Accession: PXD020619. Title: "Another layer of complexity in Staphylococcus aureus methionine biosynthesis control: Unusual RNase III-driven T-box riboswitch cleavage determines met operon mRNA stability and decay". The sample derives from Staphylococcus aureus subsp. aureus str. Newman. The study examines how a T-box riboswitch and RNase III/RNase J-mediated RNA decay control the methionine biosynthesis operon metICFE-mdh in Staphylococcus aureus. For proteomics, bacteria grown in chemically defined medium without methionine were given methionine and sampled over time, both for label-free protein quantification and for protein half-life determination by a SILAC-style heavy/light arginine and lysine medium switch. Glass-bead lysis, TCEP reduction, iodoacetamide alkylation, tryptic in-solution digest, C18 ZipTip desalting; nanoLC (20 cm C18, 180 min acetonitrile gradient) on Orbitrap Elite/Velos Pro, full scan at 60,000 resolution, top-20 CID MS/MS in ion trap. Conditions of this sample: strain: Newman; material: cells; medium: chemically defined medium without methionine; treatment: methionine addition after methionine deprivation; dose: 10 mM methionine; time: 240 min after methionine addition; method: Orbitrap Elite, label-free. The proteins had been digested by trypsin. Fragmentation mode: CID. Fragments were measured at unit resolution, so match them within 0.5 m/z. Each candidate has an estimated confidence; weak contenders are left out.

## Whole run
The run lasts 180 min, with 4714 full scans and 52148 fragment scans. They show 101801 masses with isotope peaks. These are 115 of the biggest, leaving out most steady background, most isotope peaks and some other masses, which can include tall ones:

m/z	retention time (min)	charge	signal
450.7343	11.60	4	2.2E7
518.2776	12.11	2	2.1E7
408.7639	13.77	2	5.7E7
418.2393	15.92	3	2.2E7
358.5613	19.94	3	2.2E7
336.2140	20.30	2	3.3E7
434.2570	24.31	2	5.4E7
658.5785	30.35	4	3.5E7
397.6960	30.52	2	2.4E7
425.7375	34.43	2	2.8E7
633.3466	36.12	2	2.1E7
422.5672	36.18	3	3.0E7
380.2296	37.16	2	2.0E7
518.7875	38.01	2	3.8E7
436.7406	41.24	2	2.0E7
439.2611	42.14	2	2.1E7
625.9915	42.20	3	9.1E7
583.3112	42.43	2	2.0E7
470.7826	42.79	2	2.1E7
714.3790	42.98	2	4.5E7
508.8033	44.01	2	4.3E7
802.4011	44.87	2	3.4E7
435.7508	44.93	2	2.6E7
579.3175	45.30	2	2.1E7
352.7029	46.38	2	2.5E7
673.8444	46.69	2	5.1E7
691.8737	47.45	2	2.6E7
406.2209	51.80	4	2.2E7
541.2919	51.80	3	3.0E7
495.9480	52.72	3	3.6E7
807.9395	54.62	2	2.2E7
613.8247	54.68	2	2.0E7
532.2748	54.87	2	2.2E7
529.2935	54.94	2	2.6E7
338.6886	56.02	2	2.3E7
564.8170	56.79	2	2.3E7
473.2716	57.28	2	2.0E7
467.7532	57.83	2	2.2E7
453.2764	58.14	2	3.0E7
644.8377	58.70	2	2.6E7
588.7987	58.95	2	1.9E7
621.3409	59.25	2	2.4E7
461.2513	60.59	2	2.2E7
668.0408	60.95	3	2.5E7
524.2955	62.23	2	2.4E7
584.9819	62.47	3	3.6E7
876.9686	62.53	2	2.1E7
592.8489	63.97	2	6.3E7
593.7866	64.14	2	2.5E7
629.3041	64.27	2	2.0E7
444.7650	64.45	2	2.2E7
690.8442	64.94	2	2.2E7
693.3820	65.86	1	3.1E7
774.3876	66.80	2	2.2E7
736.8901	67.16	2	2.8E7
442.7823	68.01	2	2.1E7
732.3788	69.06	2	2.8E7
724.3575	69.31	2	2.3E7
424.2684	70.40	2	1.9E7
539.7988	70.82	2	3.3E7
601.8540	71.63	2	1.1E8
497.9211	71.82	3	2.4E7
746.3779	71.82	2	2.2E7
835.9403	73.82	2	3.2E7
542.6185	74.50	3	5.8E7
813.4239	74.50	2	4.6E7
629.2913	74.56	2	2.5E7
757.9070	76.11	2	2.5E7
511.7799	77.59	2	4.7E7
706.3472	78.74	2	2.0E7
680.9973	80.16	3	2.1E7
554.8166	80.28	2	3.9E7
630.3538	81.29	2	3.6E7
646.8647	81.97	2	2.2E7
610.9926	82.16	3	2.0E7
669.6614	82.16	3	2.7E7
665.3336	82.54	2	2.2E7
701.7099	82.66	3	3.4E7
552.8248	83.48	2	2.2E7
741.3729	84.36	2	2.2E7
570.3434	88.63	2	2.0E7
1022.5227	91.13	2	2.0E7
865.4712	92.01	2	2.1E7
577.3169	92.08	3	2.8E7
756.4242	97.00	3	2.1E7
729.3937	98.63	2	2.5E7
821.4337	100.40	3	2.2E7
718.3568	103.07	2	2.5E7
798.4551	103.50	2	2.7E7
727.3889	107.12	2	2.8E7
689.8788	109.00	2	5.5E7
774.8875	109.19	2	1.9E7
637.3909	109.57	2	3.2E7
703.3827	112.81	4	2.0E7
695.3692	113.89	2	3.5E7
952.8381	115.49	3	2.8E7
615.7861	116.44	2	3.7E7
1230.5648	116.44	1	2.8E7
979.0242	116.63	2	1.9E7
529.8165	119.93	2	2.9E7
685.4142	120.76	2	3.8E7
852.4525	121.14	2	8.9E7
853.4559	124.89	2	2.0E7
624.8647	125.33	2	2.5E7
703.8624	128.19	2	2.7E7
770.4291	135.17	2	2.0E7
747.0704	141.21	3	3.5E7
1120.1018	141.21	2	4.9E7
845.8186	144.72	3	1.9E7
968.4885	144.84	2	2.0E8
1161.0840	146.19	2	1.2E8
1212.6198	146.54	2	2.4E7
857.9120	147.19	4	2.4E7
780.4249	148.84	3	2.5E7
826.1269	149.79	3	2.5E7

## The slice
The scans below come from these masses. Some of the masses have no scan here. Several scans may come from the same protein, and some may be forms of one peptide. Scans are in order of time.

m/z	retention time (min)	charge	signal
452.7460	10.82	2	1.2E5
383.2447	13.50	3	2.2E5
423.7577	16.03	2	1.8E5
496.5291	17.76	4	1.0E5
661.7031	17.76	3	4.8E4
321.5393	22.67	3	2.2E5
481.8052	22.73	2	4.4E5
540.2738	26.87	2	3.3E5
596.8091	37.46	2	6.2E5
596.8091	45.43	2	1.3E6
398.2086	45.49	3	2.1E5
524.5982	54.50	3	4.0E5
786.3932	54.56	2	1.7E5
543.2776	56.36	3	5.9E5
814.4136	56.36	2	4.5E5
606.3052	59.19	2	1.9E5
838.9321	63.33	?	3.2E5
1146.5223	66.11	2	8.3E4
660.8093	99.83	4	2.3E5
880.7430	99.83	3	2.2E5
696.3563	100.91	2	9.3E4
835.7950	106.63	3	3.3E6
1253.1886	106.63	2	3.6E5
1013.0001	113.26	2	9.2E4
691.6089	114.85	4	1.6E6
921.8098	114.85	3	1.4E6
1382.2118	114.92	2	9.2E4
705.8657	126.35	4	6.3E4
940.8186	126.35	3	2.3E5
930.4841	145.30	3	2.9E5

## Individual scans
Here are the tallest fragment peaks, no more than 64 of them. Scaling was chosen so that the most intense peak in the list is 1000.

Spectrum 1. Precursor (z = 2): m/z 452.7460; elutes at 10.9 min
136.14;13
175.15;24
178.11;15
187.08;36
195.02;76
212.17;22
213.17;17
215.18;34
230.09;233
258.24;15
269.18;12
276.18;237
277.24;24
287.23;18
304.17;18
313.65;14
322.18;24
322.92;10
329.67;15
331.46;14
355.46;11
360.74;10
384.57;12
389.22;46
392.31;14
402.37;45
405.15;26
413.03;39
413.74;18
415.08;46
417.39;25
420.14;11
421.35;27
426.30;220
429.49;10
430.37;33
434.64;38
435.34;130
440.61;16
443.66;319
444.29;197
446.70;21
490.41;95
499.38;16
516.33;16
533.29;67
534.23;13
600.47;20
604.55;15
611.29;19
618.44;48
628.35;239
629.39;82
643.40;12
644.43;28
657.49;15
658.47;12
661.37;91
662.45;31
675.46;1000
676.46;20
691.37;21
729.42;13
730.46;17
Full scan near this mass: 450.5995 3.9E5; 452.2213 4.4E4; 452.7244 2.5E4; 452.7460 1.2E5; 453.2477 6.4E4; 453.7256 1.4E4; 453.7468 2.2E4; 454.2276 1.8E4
Suggested sequence: TQGQTLTR, near certain, 99%
Protein: Phosphoribosylformylglycinamidine synthase subunit PurS (purS, A0A0H3JUS1)
Peak annotations: y1 at 175.15; y2 at 276.18; y3 at 389.22; y4 at 490.41; y5 at 618.44; y6 at 675.46; y7++ at 402.37; b2 at 230.09; b4 at 415.08; b2-H2O at 212.17; parent-H2O++ at 443.66; y6 iso1 at 676.46

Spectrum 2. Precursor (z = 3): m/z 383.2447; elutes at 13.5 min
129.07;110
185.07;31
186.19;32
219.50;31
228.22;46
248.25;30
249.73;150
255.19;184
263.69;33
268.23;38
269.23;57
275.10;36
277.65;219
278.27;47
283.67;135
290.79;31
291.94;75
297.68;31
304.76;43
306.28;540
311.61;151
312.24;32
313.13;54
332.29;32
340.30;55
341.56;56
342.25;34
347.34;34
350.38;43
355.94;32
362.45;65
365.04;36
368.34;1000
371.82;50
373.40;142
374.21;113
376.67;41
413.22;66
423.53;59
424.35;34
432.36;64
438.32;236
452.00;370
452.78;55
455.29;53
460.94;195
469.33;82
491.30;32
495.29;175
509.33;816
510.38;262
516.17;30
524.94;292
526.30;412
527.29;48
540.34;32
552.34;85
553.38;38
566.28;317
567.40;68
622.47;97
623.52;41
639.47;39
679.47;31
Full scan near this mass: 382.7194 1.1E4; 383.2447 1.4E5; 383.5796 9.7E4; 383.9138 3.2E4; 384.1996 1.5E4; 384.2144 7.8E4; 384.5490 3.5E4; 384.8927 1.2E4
Suggested sequence: [+57.0215]-VKQLLAYKK, toss-up, 40% / VK[+57.0215]QLLAYKK, long shot, 30%
Protein: Large ribosomal subunit protein bL35 (rpmI, A6QHL3), if the peptide is right
Peak annotations for the leading candidate: y3 at 438.32; y4 at 509.33; y5 at 622.47; y6++ at 368.34; y7++ at 432.36; b3 at 413.22; b4 at 526.30; b4++ at 263.69; b5 at 639.47; b2-NH3 at 268.23; a1 or y1-H2O at 129.07; y4 iso1 at 510.38; b4 iso1 at 527.29; y5 iso1 at 623.52

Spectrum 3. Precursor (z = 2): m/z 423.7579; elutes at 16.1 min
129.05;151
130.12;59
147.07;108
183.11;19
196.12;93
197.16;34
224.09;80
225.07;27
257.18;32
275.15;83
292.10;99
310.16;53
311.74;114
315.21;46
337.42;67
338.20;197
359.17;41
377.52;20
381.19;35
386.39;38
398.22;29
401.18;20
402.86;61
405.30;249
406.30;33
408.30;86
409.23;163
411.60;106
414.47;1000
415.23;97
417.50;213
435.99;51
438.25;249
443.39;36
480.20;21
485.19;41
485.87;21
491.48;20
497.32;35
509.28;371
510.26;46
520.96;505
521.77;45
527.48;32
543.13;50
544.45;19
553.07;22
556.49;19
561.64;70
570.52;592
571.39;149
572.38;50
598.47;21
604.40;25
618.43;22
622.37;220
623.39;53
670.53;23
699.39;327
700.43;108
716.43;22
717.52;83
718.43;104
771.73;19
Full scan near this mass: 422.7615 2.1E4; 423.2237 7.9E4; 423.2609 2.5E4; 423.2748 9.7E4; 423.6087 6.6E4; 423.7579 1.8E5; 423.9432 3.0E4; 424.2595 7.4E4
Suggested sequence: [-17.0265]-QLLAYKK, near certain, 99%
Protein: Large ribosomal subunit protein bL35 (rpmI, A6QHL3)
Peak annotations: y1 at 147.07; y2 at 275.15; y3 at 438.25; y4 at 509.28; y5 at 622.37; y5++ at 311.74; b2 at 225.07; b3 at 338.20; b4 at 409.23; b6 at 700.43; y1-H2O at 129.05; y2-H2O at 257.18; y5-H2O at 604.40; y6-NH3 at 718.43; a3 at 310.16; a4 at 381.19; parent-H2O++ at 414.47; y4 iso1 at 510.26; y5 iso1 at 623.39

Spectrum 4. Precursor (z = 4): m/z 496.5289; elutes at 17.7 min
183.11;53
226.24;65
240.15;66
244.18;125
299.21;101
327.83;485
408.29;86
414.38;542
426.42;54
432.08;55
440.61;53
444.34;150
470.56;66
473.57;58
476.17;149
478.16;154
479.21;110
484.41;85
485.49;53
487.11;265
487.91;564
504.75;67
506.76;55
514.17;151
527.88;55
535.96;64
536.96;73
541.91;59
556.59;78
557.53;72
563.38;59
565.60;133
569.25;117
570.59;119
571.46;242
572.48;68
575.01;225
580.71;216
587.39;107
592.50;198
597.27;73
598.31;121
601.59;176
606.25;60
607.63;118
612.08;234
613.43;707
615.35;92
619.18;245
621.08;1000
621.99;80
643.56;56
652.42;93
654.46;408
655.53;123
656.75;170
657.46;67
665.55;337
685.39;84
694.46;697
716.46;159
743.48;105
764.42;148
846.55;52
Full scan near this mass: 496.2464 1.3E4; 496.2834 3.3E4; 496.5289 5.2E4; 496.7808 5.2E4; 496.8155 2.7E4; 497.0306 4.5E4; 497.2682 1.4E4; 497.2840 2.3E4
Suggested sequence: KQQETKPMTEKPITVPK, near certain, 99%
Protein: Uncharacterized protein (NWMN_1475, A0A0H3K8T0)
Peak annotations: y2 at 244.18; y4 at 444.34; y6 at 654.46; y6++ at 327.83; y9++ at 506.76; y11++ at 621.08; y11+++ at 414.38; y12++ at 685.39; y16+++ at 619.18; b5 at 615.35; b6 at 743.48; b9++ at 536.96; b10++ at 601.59; b11++ at 665.55; y2-H2O at 226.24; b2-NH3 at 240.15; b5-H2O at 597.27; b5-NH3 at 598.31; b10-H2O++ at 592.50; b4 or b13+++ at 514.17; y6 iso1 at 655.53

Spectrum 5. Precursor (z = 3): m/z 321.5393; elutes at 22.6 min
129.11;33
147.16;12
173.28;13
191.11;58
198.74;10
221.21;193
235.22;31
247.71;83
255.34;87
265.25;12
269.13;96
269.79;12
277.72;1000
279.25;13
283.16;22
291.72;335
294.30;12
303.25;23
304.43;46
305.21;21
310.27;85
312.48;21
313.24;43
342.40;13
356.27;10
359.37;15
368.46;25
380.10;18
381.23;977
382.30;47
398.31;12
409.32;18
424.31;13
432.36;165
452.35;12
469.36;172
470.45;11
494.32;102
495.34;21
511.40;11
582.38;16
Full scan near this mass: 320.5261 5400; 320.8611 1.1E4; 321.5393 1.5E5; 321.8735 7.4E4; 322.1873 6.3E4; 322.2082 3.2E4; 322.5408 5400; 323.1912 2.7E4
Suggested sequence: VKQLLAYK, near certain, 99%
Protein: Large ribosomal subunit protein bL35 (rpmI, A6QHL3)
Peak annotations: y2 at 310.27; y3 at 381.23; y3++ at 191.11; y4 at 494.32; y4++ at 247.71; y5++ at 304.43; y6++ at 368.46; y7++ at 432.36; b4 at 469.36; b4++ at 235.22; b5++ at 291.72; y1-H2O at 129.11; y3 iso1 at 382.30; b4 iso1 at 470.45; y4 iso1 at 495.34

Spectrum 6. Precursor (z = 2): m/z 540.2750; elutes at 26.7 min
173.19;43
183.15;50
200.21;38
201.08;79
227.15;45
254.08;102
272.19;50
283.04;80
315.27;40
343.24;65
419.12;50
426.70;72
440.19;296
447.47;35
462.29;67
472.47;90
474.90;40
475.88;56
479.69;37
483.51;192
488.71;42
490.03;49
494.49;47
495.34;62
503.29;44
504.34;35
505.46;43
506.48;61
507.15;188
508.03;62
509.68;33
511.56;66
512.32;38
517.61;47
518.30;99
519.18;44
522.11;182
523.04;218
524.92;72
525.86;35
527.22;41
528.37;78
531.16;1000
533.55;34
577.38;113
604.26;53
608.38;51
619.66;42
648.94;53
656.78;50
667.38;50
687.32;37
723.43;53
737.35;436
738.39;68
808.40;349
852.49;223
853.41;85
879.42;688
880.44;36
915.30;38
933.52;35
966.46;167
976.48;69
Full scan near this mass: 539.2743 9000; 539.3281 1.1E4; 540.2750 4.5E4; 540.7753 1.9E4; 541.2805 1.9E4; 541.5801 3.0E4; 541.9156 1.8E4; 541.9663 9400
Suggested sequence: LSAAC[+57.0215]DTTLK, near certain, 99%
Protein: Exodeoxyribonuclease 7 small subunit (xseB, P67460)
Peak annotations: y4 at 462.29; y5 at 577.38; y6 at 737.35; y7 at 808.40; y8 at 879.42; y8++ at 440.19; y9 at 966.46; b2 at 201.08; b3 at 272.19; b5 at 503.29; b9 at 933.52; b2-H2O at 183.15; b3-H2O at 254.08; a2 at 173.19; a4 at 315.27; parent-H2O++ at 531.16; y6 iso1 at 738.39; y8 iso1 at 880.44

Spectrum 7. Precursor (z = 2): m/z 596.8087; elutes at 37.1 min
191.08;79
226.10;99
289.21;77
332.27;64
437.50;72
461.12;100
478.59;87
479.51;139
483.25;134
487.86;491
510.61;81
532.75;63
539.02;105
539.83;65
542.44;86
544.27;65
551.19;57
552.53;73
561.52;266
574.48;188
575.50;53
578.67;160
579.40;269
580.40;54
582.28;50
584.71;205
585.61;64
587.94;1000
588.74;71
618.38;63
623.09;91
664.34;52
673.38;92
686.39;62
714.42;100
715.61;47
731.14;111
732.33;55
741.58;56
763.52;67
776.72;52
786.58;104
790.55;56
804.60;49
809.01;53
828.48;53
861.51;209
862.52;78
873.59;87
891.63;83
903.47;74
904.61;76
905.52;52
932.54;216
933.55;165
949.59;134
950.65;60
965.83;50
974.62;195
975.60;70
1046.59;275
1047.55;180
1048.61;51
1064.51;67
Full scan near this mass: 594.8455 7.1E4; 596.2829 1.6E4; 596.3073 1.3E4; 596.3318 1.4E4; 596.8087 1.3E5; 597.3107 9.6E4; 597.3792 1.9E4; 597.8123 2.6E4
Suggested sequence: AFTSH[+57.0215]LFANK, likely, 70%
Protein: Large ribosomal subunit protein bL35 (rpmI, A6QHL3), if the peptide is right
Peak annotations: y3 at 332.27; y6 at 786.58; y7 at 873.59; y7++ at 437.50; y8 at 974.62; y8++ at 487.86; y9++ at 561.52; b6 at 714.42; b7 at 861.51; b8 at 932.54; b9 at 1046.59; a6 at 686.39; a8 at 904.61; parent-H2O++ at 587.94; b6 iso1 at 715.61; b7 iso1 at 862.52; b8 iso1 at 933.55; y8 iso1 at 975.60; b9 iso1 at 1047.55

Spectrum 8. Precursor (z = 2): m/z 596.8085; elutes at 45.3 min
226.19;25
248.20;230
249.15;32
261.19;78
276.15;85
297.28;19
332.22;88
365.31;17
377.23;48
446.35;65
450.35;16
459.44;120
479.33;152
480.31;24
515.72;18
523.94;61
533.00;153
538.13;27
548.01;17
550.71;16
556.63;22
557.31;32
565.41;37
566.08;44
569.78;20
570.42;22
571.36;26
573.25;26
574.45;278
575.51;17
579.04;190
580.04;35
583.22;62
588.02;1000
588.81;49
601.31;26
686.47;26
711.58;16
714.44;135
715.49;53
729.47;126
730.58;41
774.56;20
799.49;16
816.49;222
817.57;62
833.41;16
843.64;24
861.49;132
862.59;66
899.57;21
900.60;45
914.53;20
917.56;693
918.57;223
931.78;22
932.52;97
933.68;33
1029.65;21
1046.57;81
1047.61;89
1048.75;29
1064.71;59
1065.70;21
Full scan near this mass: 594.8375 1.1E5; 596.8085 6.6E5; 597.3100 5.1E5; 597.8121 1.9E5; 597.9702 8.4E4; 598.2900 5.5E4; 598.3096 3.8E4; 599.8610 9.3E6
Suggested sequence: [+57.0215]-AFTSHLFANK, very likely, 85%
Protein: Large ribosomal subunit protein bL35 (rpmI, A6QHL3)
Peak annotations: y2 at 261.19; y3 at 332.22; y4 at 479.33; y6 at 729.47; y7 at 816.49; y8 at 917.56; y8++ at 459.44; y9 at 1064.71; y9++ at 533.00; b2 at 276.15; b3 at 377.23; b5 at 601.31; b6 at 714.44; b7 at 861.49; b8 at 932.52; b9 at 1046.57; y8-H2O at 899.57; y8-NH3 at 900.60; y9-NH3 at 1047.61; b4-H2O at 446.35; b5-H2O at 583.22; b8-H2O at 914.53; b9-NH3 at 1029.65; a2 at 248.20; a6 at 686.47; parent-H2O++ at 588.02; y4 iso1 at 480.31; b6 iso1 at 715.49; y6 iso1 at 730.58; y7 iso1 at 817.57; b7 iso1 at 862.59; y8 iso1 at 918.57; b8 iso1 at 933.68; y9-NH3 iso1 at 1048.75; y9 iso1 at 1065.70

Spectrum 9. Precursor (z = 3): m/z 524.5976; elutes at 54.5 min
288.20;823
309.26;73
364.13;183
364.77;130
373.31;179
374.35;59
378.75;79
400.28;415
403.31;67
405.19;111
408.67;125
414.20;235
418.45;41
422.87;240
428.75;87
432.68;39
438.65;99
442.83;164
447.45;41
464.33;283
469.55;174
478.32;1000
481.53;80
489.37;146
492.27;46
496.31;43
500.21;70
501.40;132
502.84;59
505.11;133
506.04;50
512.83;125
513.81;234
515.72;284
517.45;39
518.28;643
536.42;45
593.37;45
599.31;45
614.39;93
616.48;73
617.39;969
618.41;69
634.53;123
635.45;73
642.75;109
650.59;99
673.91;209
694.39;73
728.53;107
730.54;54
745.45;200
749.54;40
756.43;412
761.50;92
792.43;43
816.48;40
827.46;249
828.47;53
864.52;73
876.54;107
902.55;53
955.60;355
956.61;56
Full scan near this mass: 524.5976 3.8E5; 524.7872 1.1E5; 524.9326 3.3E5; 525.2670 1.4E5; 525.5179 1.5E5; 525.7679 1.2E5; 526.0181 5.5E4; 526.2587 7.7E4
Suggested sequence: AVHDLGYAQVN[+0.9840]DIR, near certain, 98%
Protein: Phosphoribosylformylglycinamidine synthase subunit PurS (purS, A0A0H3JUS1)
Peak annotations: y2 at 288.20; y3 at 403.31; y4 at 518.28; y5 at 617.39; y5++ at 309.26; y6 at 745.45; y6++ at 373.31; y7 at 816.48; y7++ at 408.67; b5 at 536.42; b6 at 593.37; b7 at 756.43; b7++ at 378.75; b8 at 827.46; b8++ at 414.20; b9 at 955.60; b9++ at 478.32; b12++ at 642.75; b4-H2O or b8-H2O++ at 405.19; y5 iso1 at 618.41; b8 iso1 at 828.47; b9 iso1 at 956.61

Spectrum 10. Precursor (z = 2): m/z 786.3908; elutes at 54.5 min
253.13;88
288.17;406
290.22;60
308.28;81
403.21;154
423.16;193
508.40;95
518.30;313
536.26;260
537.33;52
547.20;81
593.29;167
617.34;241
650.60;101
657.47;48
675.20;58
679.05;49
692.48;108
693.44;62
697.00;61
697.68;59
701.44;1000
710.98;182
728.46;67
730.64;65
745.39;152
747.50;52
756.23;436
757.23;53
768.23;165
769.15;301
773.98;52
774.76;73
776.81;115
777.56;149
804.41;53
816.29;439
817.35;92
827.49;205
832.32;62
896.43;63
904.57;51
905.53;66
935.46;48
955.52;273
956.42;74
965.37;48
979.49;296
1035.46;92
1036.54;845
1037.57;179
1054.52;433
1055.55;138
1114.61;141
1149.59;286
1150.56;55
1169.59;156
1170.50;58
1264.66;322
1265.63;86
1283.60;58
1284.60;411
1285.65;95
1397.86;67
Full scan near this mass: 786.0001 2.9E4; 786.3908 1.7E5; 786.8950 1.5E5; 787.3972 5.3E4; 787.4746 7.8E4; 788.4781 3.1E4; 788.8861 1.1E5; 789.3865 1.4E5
The same neutral mass as scan 9, at another charge and at about the same time. Recurring here: that scan's b8, b9, y2, y3, y4, y5, y6 and y7.
Suggested sequence: AVHDLGYAQVN[+0.9840]DIR, near certain, 99%
Protein: Phosphoribosylformylglycinamidine synthase subunit PurS (purS, A0A0H3JUS1)
Peak annotations: y2 at 288.17; y3 at 403.21; y4 at 518.30; y5 at 617.34; y6 at 745.39; y7 at 816.29; y8 at 979.49; y9 at 1036.54; y10 at 1149.59; y11 at 1264.66; y12++ at 701.44; b3 at 308.28; b4 at 423.16; b5 at 536.26; b6 at 593.29; b7 at 756.23; b8 at 827.49; b9 at 955.52; b10 at 1054.52; b11 at 1169.59; b12 at 1284.60; b13 at 1397.86; y12-H2O++ at 692.48; b3-H2O at 290.22; parent-H2O++ at 777.56; b5 iso1 at 537.33; b7 iso1 at 757.23; y7 iso1 at 817.35; b9 iso1 at 956.42; y9 iso1 at 1037.57; b10 iso1 at 1055.55; y10 iso1 at 1150.56; b11 iso1 at 1170.50; y11 iso1 at 1265.63; b12 iso1 at 1285.65

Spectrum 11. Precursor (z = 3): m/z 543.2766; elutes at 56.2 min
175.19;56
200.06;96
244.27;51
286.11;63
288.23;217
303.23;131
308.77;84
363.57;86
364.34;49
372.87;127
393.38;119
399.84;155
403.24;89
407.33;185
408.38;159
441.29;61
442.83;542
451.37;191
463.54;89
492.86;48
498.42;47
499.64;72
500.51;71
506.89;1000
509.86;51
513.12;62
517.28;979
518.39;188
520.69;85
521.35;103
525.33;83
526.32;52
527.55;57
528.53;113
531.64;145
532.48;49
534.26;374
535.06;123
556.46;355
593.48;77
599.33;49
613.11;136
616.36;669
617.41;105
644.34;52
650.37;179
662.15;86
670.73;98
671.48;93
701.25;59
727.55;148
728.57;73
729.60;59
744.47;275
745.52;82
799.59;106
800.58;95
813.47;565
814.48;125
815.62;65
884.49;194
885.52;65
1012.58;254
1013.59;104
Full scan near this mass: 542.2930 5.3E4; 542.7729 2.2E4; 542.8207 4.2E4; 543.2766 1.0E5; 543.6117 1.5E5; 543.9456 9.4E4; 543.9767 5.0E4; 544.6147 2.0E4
Suggested sequence: AVH[+57.0215]DLGYAQVNDIR, toss-up, 40% / [+57.0215]-AVHDLGYAQVNDIR, long shot, 15% / AVHD[+57.0215]LGYAQVNDIR, long shot, 10%
Protein: Phosphoribosylformylglycinamidine synthase subunit PurS (purS, A0A0H3JUS1), if the peptide is right
Peak annotations for the leading candidate: y1 at 175.19; y2 at 288.23; y3 at 403.24; y4 at 517.28; y5 at 616.36; y5++ at 308.77; y6 at 744.47; y6++ at 372.87; b5 at 593.48; b6 at 650.37; b7 at 813.47; b7++ at 407.33; b8 at 884.49; b8++ at 442.83; b9 at 1012.58; b9++ at 506.89; b10++ at 556.46; b12++ at 670.73; b13++ at 727.55; y5-NH3 at 599.33; y5 iso1 at 617.41; y6 iso1 at 745.52; b7 iso1 at 814.48; b8 iso1 at 885.52; b9 iso1 at 1013.59

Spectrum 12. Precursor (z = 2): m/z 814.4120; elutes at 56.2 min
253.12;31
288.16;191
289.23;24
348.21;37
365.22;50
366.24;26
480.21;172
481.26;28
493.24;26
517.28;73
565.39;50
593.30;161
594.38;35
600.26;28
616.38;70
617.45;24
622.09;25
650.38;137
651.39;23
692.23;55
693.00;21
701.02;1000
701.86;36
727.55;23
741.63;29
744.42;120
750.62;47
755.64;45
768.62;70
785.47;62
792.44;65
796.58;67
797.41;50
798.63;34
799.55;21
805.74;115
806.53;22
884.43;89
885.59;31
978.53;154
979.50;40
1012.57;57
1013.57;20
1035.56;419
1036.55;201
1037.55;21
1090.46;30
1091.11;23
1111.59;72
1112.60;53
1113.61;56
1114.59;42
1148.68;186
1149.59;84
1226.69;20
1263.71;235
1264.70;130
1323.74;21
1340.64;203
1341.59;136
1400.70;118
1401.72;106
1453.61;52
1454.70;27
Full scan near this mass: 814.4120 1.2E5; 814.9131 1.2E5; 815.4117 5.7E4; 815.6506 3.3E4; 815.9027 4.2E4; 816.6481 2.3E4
Compared with scan 10, this peptide measures about 56.04 Da heavier. Recurring here: that scan's y2 and y12++. Shifted by that mass: scan 10's b12 to 1340.64, b13 to 1453.61, y8 to 1035.56 (y9 here).
Suggested sequence: [+57.0215]-AVHDLGYAQVNDIR, very likely, 85%
Protein: Phosphoribosylformylglycinamidine synthase subunit PurS (purS, A0A0H3JUS1)
Peak annotations: y2 at 288.16; y4 at 517.28; y5 at 616.38; y6 at 744.42; y8 at 978.53; y9 at 1035.56; y10 at 1148.68; y11 at 1263.71; y12 at 1400.70; y12++ at 701.02; b3 at 365.22; b4 at 480.21; b5 at 593.30; b6 at 650.38; b8 at 884.43; b9 at 1012.57; b10 at 1111.59; b12 at 1340.64; b13 at 1453.61; b3-NH3 at 348.21; b12-NH3 at 1323.74; a5 at 565.39; a7 at 785.47; parent-H2O++ at 805.74; b4 iso1 at 481.26; b5 iso1 at 594.38; y5 iso1 at 617.45; b6 iso1 at 651.39; b8 iso1 at 885.59; y8 iso1 at 979.50; b9 iso1 at 1013.57; y9 iso1 at 1036.55; b10 iso1 at 1112.60; y10 iso1 at 1149.59; y11 iso1 at 1264.70; b12 iso1 at 1341.59; y12 iso1 at 1401.72; b13 iso1 at 1454.70

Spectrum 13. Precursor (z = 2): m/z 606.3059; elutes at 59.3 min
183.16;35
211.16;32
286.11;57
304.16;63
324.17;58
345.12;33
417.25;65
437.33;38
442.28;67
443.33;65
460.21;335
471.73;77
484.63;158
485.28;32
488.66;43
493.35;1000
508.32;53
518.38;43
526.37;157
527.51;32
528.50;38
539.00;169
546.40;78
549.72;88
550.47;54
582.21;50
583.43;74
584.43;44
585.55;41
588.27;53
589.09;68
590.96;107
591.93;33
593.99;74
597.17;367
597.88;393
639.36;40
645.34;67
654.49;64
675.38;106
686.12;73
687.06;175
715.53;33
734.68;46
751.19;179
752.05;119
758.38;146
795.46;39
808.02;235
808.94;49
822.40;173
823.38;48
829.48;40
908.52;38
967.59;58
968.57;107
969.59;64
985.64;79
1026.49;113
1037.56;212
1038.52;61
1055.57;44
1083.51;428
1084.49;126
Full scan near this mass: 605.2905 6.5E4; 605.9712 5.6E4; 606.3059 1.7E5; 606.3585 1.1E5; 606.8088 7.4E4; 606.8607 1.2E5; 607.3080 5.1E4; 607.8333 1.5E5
Suggested sequence: KGGFFEEIER, near certain, 99%
Protein: Uncharacterized protein (NWMN_1475, A0A0H3K8T0)
Peak annotations: y2 at 304.16; y3 at 417.25; y4 at 546.40; y5 at 675.38; y6 at 822.40; y7++ at 485.28; y8 at 1026.49; y9 at 1083.51; b7 at 795.46; b8 at 908.52; b9 at 1037.56; y2-H2O at 286.11; parent-H2O++ at 597.17; y6 iso1 at 823.38; b9 iso1 at 1038.52; y9 iso1 at 1084.49

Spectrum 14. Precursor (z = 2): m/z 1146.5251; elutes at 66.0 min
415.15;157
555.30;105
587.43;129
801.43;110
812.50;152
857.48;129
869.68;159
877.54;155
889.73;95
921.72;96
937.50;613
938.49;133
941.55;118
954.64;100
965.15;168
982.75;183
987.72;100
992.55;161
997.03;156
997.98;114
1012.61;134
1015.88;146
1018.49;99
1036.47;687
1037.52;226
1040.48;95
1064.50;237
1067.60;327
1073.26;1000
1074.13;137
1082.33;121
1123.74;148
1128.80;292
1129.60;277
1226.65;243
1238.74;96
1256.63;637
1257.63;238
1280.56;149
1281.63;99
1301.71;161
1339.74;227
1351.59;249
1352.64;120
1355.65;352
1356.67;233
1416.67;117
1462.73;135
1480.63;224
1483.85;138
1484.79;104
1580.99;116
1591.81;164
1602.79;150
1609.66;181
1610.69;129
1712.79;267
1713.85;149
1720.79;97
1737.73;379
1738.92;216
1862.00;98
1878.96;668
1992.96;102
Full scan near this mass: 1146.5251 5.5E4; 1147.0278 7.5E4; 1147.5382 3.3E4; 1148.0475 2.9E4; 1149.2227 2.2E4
Suggested sequence: VNDLIKEEAEDVKNDESTDE, near certain, 99%
Protein: Exodeoxyribonuclease 7 small subunit (xseB, P67460)
Peak annotations: y8 at 937.50; y9 at 1036.47; y11 at 1280.56; y12 at 1351.59; y13 at 1480.63; y14 at 1609.66; y15 at 1737.73; y15++ at 869.68; y17++ at 982.75; b5 at 555.30; b7 at 812.50; b8 at 941.55; b9 at 1012.61; b11 at 1256.63; b12 at 1355.65; b13 at 1483.85; b15 at 1712.79; b17++ at 965.15; b19++ at 1073.26; y9-H2O at 1018.49; y8 iso1 at 938.49; y9 iso1 at 1037.52; b11 iso1 at 1257.63; y11 iso1 at 1281.63; y12 iso1 at 1352.64; b12 iso1 at 1356.67; b13 iso1 at 1484.79; y14 iso1 at 1610.69; b15 iso1 at 1713.85; y15 iso1 at 1738.92

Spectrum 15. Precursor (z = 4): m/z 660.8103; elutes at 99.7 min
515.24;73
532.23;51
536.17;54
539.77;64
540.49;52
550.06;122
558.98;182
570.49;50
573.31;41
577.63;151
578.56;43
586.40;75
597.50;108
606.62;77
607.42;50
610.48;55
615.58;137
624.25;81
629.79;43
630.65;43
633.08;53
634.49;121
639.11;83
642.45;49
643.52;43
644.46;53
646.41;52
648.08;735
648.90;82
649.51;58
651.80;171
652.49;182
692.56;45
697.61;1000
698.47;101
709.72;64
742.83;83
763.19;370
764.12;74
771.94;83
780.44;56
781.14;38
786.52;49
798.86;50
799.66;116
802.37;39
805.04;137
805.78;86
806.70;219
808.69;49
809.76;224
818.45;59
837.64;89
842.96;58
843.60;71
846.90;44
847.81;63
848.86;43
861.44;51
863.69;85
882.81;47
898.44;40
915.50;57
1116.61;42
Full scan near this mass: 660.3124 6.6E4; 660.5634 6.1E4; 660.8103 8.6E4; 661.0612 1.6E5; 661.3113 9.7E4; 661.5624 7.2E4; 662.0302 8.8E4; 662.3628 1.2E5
Suggested sequence: LNYHEEENSMVTDFEDLKELGK, near certain, 99%
Protein: Staphylococcal protein (ACR79_14080, X5E2E6)
Peak annotations: y7 at 802.37; y10++ at 597.50; y11++ at 648.08; y12++ at 697.61; y13++ at 763.19; y14++ at 806.70; y15++ at 863.69; y20+++ at 805.04; b7 at 915.50; b9++ at 558.98; b10++ at 624.25

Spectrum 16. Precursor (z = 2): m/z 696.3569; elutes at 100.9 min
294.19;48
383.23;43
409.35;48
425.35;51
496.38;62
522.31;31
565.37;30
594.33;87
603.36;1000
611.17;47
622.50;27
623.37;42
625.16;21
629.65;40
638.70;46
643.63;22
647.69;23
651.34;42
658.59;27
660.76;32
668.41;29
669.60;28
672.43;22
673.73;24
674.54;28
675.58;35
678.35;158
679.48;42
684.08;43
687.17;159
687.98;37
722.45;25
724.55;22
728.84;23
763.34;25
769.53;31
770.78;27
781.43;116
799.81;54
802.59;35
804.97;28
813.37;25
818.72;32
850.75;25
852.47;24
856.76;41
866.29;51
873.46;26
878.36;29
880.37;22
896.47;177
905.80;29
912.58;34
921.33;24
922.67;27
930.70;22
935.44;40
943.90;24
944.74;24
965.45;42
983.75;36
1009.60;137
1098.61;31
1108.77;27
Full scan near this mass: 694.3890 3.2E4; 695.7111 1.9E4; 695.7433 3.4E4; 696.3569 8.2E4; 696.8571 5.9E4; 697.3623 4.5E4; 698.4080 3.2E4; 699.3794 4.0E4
Suggested sequence: DAPVLN[+0.9840]GTTIDFK, near certain, 99%
Protein: Iron binding protein from the HesB_IscA_SufA family (sufA, A0A390C0L7)
Peak annotations: y2 at 294.19; y3 at 409.35; y4 at 522.31; y5 at 623.37; y7 at 781.43; y8 at 896.47; y9 at 1009.60; y11++ at 603.36; b4 at 383.23; b5 at 496.38; b7 at 668.41; b8 at 769.53; b11 at 1098.61; b6-NH3 at 594.33; b7-NH3 at 651.34; b9-H2O at 852.47; b10-H2O at 965.45; parent-H2O++ at 687.17

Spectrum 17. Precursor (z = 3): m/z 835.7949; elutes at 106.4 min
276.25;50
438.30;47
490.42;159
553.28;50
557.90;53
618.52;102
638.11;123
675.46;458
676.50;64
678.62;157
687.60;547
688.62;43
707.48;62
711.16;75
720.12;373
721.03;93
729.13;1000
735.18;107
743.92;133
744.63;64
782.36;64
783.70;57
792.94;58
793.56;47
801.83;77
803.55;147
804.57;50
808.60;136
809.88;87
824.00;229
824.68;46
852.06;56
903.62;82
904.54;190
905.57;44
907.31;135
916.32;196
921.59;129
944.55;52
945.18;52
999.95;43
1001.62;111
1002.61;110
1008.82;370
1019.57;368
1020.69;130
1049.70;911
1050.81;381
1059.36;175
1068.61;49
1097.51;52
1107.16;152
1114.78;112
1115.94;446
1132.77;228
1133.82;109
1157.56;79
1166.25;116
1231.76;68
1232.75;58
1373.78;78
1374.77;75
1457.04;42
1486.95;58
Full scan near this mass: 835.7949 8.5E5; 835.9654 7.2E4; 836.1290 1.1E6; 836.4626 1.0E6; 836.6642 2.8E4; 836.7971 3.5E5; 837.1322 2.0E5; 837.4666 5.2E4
Compared with scan 1, the neutral mass is about 1600.89 Da heavier. The peaks in common include scan 1's y2, y4, y5 and y6.
Suggested sequence: TIELHITLQPQVLDTQGQTLTR, near certain, 99%
Protein: Phosphoribosylformylglycinamidine synthase subunit PurS (purS, A0A0H3JUS1)
Peak annotations: y2 at 276.25; y4 at 490.42; y5 at 618.52; y6 at 675.46; y7 at 803.55; y8 at 904.54; y9 at 1019.57; y10 at 1132.77; y11 at 1231.76; y13++ at 729.13; b6 at 707.48; b7 at 808.60; b8 at 921.59; b9 at 1049.70; b11++ at 638.11; b12 at 1373.78; b12++ at 687.60; b13 at 1486.95; b13++ at 743.92; b15++ at 852.06; b16++ at 916.32; b17++ at 944.55; b18++ at 1008.82; b19++ at 1059.36; b20++ at 1115.94; b21++ at 1166.25; y9-H2O at 1001.62; y10-H2O at 1114.78; y13-H2O++ at 720.12; b8-H2O at 903.62; b12-H2O++ at 678.62; b13-H2O++ at 735.18; b16-H2O++ at 907.31; y6 iso1 at 676.50; y7 iso1 at 804.57; y8 iso1 at 905.57; y9 iso1 at 1020.69; b9 iso1 at 1050.81; y10 iso1 at 1133.82; y11 iso1 at 1232.75; b12 iso1 at 1374.77

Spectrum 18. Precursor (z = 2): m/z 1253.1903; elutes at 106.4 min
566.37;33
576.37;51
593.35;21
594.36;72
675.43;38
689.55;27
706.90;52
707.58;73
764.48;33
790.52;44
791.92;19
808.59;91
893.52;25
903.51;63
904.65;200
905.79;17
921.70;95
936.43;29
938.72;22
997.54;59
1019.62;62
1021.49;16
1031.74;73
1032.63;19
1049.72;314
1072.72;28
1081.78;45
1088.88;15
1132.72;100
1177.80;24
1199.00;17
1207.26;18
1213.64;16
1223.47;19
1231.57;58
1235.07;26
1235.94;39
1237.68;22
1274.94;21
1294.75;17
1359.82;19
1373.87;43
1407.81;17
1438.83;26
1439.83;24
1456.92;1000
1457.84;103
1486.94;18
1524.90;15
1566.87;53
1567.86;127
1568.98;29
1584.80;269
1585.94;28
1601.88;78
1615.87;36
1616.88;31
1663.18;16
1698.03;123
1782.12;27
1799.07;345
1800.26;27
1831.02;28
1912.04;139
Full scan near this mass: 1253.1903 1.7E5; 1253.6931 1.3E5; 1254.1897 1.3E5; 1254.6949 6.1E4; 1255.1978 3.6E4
The same neutral mass as scan 17, in a different charge state and at about the same time. Recurring here: that scan's b9, b12, b13, y6, y8, y9, y10 and y11.
Suggested sequence: TIELHITLQPQVLDTQGQTLTR, near certain, 99%
Protein: Phosphoribosylformylglycinamidine synthase subunit PurS (purS, A0A0H3JUS1)
Peak annotations: y6 at 675.43; y8 at 904.65; y9 at 1019.62; y10 at 1132.72; y11 at 1231.57; y13 at 1456.92; y14 at 1584.80; y15 at 1698.03; y16 at 1799.07; y17 at 1912.04; y19++ at 1081.78; b5 at 594.36; b6 at 707.58; b7 at 808.59; b8 at 921.70; b9 at 1049.72; b11 at 1274.94; b12 at 1373.87; b13 at 1486.94; b14 at 1601.88; b16 at 1831.02; y13-H2O at 1438.83; y14-H2O at 1566.87; y14-NH3 at 1567.86; y16-NH3 at 1782.12; b5-H2O at 576.37; b6-H2O at 689.55; b7-H2O at 790.52; b8-H2O at 903.51; b9-H2O at 1031.74; a5 at 566.37; a8 at 893.52; y8 iso1 at 905.79; y13 iso1 at 1457.84; y14-NH3 iso1 at 1568.98; y14 iso1 at 1585.94; y16 iso1 at 1800.26

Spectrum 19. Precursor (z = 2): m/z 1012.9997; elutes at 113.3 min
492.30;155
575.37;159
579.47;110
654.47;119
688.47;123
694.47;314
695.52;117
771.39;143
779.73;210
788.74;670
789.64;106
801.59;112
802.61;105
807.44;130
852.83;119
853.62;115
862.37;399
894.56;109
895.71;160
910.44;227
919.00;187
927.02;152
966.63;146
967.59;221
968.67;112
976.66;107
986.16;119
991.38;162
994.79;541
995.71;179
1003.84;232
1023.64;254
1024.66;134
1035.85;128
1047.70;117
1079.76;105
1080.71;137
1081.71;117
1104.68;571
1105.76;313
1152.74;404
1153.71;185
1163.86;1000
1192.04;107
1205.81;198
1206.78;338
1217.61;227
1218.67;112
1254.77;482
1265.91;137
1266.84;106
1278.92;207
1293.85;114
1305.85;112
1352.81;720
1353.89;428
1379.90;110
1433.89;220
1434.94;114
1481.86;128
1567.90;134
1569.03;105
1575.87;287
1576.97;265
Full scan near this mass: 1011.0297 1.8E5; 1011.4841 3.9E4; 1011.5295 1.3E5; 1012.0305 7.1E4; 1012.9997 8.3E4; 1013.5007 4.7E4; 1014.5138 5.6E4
Suggested sequence: LDNETVSLEESLDLYQR via the M+1 peak, near certain, 99%
Protein: Exodeoxyribonuclease 7 small subunit (xseB, P67460)
Peak annotations: y4 at 579.47; y5 at 694.47; y6 at 807.44; y7 at 894.56; y8 at 1023.64; y9 at 1152.74; y11 at 1352.81; b11 at 1217.61; b6-H2O at 654.47; parent-H2O++ at 1003.84; y5 iso1 at 695.52; y8 iso1 at 1024.66; y9 iso1 at 1153.71; b11 iso1 at 1218.67; y11 iso1 at 1353.89

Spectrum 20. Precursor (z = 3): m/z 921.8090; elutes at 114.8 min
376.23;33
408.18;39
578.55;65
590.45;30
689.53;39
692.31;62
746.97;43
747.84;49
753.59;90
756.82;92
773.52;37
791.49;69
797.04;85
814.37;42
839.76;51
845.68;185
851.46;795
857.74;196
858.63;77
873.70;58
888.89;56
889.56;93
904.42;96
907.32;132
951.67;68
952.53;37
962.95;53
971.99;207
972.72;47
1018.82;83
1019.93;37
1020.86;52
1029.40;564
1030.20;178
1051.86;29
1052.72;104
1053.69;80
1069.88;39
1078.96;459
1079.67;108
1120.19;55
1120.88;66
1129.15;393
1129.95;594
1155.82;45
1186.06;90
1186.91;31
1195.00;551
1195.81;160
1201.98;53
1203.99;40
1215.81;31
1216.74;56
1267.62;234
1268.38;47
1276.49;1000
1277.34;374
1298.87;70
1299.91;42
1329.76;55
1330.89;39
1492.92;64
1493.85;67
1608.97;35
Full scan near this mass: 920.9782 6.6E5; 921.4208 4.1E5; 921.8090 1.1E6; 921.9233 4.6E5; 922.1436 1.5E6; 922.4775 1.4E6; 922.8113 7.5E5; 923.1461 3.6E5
Suggested sequence: VLYMTVDEVSDEKVHNIITTLSEK, near certain, 99%
Protein: Phosphoribosylformylglycinamidine synthase subunit PurS (purS, A0A0H3JUS1)
Peak annotations: y7 at 791.49; y8 at 904.42; y9 at 1018.82; y10 at 1155.82; y10++ at 578.55; y13++ at 756.82; y15++ at 857.74; y16++ at 907.32; y17++ at 971.99; y18++ at 1029.40; y19++ at 1078.96; y20++ at 1129.15; y21++ at 1195.00; y21+++ at 797.04; y22++ at 1276.49; y22+++ at 851.46; b3 at 376.23; b15++ at 873.70; y7-H2O at 773.52; y13-H2O at 1493.85; y20-H2O++ at 1120.19; b5-H2O at 590.45; y21-NH3++ or y21-H2O++ at 1186.06; y22-NH3++ or y22-H2O++ at 1267.62; y9 iso1 at 1019.93

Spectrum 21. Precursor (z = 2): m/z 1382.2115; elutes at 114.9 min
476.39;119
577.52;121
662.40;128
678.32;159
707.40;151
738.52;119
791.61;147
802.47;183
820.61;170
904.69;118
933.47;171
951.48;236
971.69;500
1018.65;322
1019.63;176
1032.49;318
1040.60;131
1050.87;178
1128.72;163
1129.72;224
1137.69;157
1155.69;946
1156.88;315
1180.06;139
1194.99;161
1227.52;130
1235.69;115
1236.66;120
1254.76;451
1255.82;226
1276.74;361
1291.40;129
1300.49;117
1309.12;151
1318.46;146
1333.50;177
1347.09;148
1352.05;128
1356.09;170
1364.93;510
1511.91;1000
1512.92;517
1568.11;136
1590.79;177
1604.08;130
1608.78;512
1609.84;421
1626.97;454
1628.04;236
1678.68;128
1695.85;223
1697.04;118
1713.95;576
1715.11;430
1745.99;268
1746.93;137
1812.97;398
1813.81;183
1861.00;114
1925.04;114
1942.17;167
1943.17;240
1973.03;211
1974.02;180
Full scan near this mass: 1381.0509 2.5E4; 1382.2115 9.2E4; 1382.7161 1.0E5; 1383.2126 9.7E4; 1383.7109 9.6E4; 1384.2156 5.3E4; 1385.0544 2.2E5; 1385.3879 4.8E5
The same neutral mass as scan 20, at another charge and at about the same time. Recurring here: scan 20's y7, y8, y9, y10 and y17++.
Suggested sequence: VLYMTVDEVSDEKVHNIITTLSEK, near certain, 99%
Protein: Phosphoribosylformylglycinamidine synthase subunit PurS (purS, A0A0H3JUS1)
Peak annotations: y4 at 476.39; y5 at 577.52; y6 at 678.32; y7 at 791.61; y8 at 904.69; y9 at 1018.65; y10 at 1155.69; y11 at 1254.76; y13 at 1511.91; y14 at 1626.97; y15 at 1713.95; y16 at 1812.97; y17 at 1942.17; y17++ at 971.69; b6 at 707.40; b8 at 951.48; b14 at 1608.78; b15 at 1745.99; b17 at 1973.03; y15-H2O at 1695.85; y17-NH3 at 1925.04; b8-H2O at 933.47; b9-H2O at 1032.49; b14-H2O at 1590.79; b10 or y10-H2O at 1137.69; y9 iso1 at 1019.63; y10 iso1 at 1156.88; y11 iso1 at 1255.82; y13 iso1 at 1512.92; b14 iso1 at 1609.84; y14 iso1 at 1628.04; y15-H2O iso1 at 1697.04; y15 iso1 at 1715.11; b15 iso1 at 1746.93; y16 iso1 at 1813.81; y17 iso1 at 1943.17; b17 iso1 at 1974.02

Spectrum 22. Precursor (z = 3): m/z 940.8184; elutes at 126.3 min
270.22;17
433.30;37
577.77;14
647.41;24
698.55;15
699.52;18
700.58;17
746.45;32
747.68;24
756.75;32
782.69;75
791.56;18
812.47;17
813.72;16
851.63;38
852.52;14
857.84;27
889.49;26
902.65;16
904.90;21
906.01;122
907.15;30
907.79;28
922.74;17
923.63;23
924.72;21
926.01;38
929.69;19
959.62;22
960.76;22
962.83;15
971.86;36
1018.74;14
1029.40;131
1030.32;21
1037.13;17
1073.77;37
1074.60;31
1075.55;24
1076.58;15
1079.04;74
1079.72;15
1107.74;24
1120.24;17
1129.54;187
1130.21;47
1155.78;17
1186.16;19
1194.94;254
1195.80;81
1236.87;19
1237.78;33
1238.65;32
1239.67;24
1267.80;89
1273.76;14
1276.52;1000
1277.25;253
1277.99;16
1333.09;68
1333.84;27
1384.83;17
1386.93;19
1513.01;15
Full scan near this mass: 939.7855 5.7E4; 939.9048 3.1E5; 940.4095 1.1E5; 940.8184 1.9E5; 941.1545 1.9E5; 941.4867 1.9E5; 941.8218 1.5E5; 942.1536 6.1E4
Relative to scan 20, the neutral mass is about 57.03 Da heavier. Shared peaks include scan 20's y13++, y15++, y17++, y18++, y20++, y21++ and y22++. Moved by the same mass: that scan's b3 to 433.30.
Suggested sequence: [+57.0215]-VLYMTVDEVSDEKVHNIITTLSEK, very likely, 85%
Protein: Phosphoribosylformylglycinamidine synthase subunit PurS (purS, A0A0H3JUS1)
Peak annotations: y13++ at 756.75; y15++ at 857.84; y17++ at 971.86; y18++ at 1029.40; y20++ at 1129.54; y21++ at 1194.94; y22++ at 1276.52; b3 at 433.30; b9 at 1107.74; y11-NH3 at 1237.78; b5-H2O at 647.41; b6-H2O at 746.45; y11-NH3 iso1 at 1238.65

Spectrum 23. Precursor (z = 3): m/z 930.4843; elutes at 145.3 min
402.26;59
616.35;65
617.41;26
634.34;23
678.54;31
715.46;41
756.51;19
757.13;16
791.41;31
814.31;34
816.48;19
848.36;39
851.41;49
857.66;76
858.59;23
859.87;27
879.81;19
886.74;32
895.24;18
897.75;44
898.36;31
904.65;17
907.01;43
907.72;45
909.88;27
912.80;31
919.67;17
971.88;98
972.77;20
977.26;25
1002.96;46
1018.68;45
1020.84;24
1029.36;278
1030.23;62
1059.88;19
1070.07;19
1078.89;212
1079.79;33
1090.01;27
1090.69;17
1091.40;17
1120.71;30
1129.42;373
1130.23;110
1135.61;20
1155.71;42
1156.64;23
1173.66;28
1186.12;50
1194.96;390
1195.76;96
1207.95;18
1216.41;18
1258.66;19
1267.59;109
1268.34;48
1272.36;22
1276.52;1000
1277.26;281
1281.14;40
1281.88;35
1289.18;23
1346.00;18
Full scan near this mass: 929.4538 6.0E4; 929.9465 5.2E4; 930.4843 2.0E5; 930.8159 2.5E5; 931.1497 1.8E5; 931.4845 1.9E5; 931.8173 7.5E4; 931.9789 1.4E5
Compared with scan 21, this peptide measures about 26.02 Da heavier. Recurring here: scan 21's y6, y7, y9, y10 and y17++.
Suggested sequence: [+26.0157]-VLYMTVDEVSDEKVHNIITTLSEK, very likely, 85%
Protein: Phosphoribosylformylglycinamidine synthase subunit PurS (purS, A0A0H3JUS1)
Peak annotations: y6 at 678.54; y7 at 791.41; y9 at 1018.68; y10 at 1155.71; y15++ at 857.66; y16++ at 907.01; y17++ at 971.88; y18++ at 1029.36; y19++ at 1078.89; y20++ at 1129.42; y21++ at 1194.96; y22++ at 1276.52; b3 at 402.26; b5 at 634.34; b5-H2O at 616.35; b6-H2O at 715.46; y22-H2O++ or y22-NH3++ at 1267.59; b5-H2O iso1 at 617.41; y10 iso1 at 1156.64

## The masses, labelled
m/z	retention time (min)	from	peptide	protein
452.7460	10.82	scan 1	TQGQTLTR	purS
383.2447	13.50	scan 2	[+57.0215]-VKQLLAYKK (only a guess)	rpmI, if the peptide is right
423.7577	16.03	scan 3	[-17.0265]-QLLAYKK	rpmI
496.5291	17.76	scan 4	KQQETKPMTEKPITVPK	Uncharacterized protein (A0A0H3K8T0)
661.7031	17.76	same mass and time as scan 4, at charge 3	KQQETKPMTEKPITVPK	Uncharacterized protein (A0A0H3K8T0)
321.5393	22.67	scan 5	VKQLLAYK	rpmI
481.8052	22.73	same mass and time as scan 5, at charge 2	VKQLLAYK	rpmI
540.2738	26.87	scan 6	LSAAC[+57.0215]DTTLK	xseB
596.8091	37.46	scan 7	AFTSH[+57.0215]LFANK (uncertain)	rpmI, if the peptide is right
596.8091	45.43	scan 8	[+57.0215]-AFTSHLFANK	rpmI
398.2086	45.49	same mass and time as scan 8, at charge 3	[+57.0215]-AFTSHLFANK	rpmI
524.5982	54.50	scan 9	AVHDLGYAQVN[+0.9840]DIR	purS
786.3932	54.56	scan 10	AVHDLGYAQVN[+0.9840]DIR	purS
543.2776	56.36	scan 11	AVH[+57.0215]DLGYAQVNDIR (only a guess)	purS, if the peptide is right
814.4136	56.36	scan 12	[+57.0215]-AVHDLGYAQVNDIR	purS
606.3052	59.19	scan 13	KGGFFEEIER	Uncharacterized protein (A0A0H3K8T0)
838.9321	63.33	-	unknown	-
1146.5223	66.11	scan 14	VNDLIKEEAEDVKNDESTDE	xseB
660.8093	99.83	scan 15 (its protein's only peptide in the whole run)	LNYHEEENSMVTDFEDLKELGK	Staphylococcal protein (X5E2E6) (rests on one peptide)
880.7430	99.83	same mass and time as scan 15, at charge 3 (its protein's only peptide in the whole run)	LNYHEEENSMVTDFEDLKELGK	Staphylococcal protein (X5E2E6) (rests on one peptide)
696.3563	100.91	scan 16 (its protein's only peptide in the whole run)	DAPVLN[+0.9840]GTTIDFK	sufA (rests on one peptide)
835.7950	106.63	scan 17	TIELHITLQPQVLDTQGQTLTR	purS
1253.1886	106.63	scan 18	TIELHITLQPQVLDTQGQTLTR	purS
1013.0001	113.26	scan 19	LDNETVSLEESLDLYQR via the M+1 peak	xseB
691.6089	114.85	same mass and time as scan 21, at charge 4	VLYMTVDEVSDEKVHNIITTLSEK	purS
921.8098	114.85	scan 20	VLYMTVDEVSDEKVHNIITTLSEK	purS
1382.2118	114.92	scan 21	VLYMTVDEVSDEKVHNIITTLSEK	purS
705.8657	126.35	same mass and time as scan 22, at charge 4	[+57.0215]-VLYMTVDEVSDEKVHNIITTLSEK	purS
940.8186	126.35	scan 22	[+57.0215]-VLYMTVDEVSDEKVHNIITTLSEK	purS
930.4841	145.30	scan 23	[+26.0157]-VLYMTVDEVSDEKVHNIITTLSEK	purS

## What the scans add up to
- Scans 1, 9, 10, 12, 17, 18, 20, 21, 22 and 23: 4 peptides of Phosphoribosylformylglycinamidine synthase subunit PurS (purS, A0A0H3JUS1). These scans cover residues 3-38 and 42-65 of its 87 residues. Scan 11 may belong here too.
- Scans 3, 5 and 8: 3 peptides of Large ribosomal subunit protein bL35 (rpmI, A6QHL3). These scans cover residues 27-36 and 58-66 of its 66 residues. Scans 2 and 7 may belong here too.
- Scans 4 and 13: 2 peptides of Uncharacterized protein (NWMN_1475, A0A0H3K8T0). These scans cover residues 45-54 and 104-120 of its 232 residues.
- Scans 6, 14 and 19: 3 peptides of Exodeoxyribonuclease 7 small subunit (xseB, P67460). These scans cover residues 22-38, 42-51 and 57-76 of its 76 residues.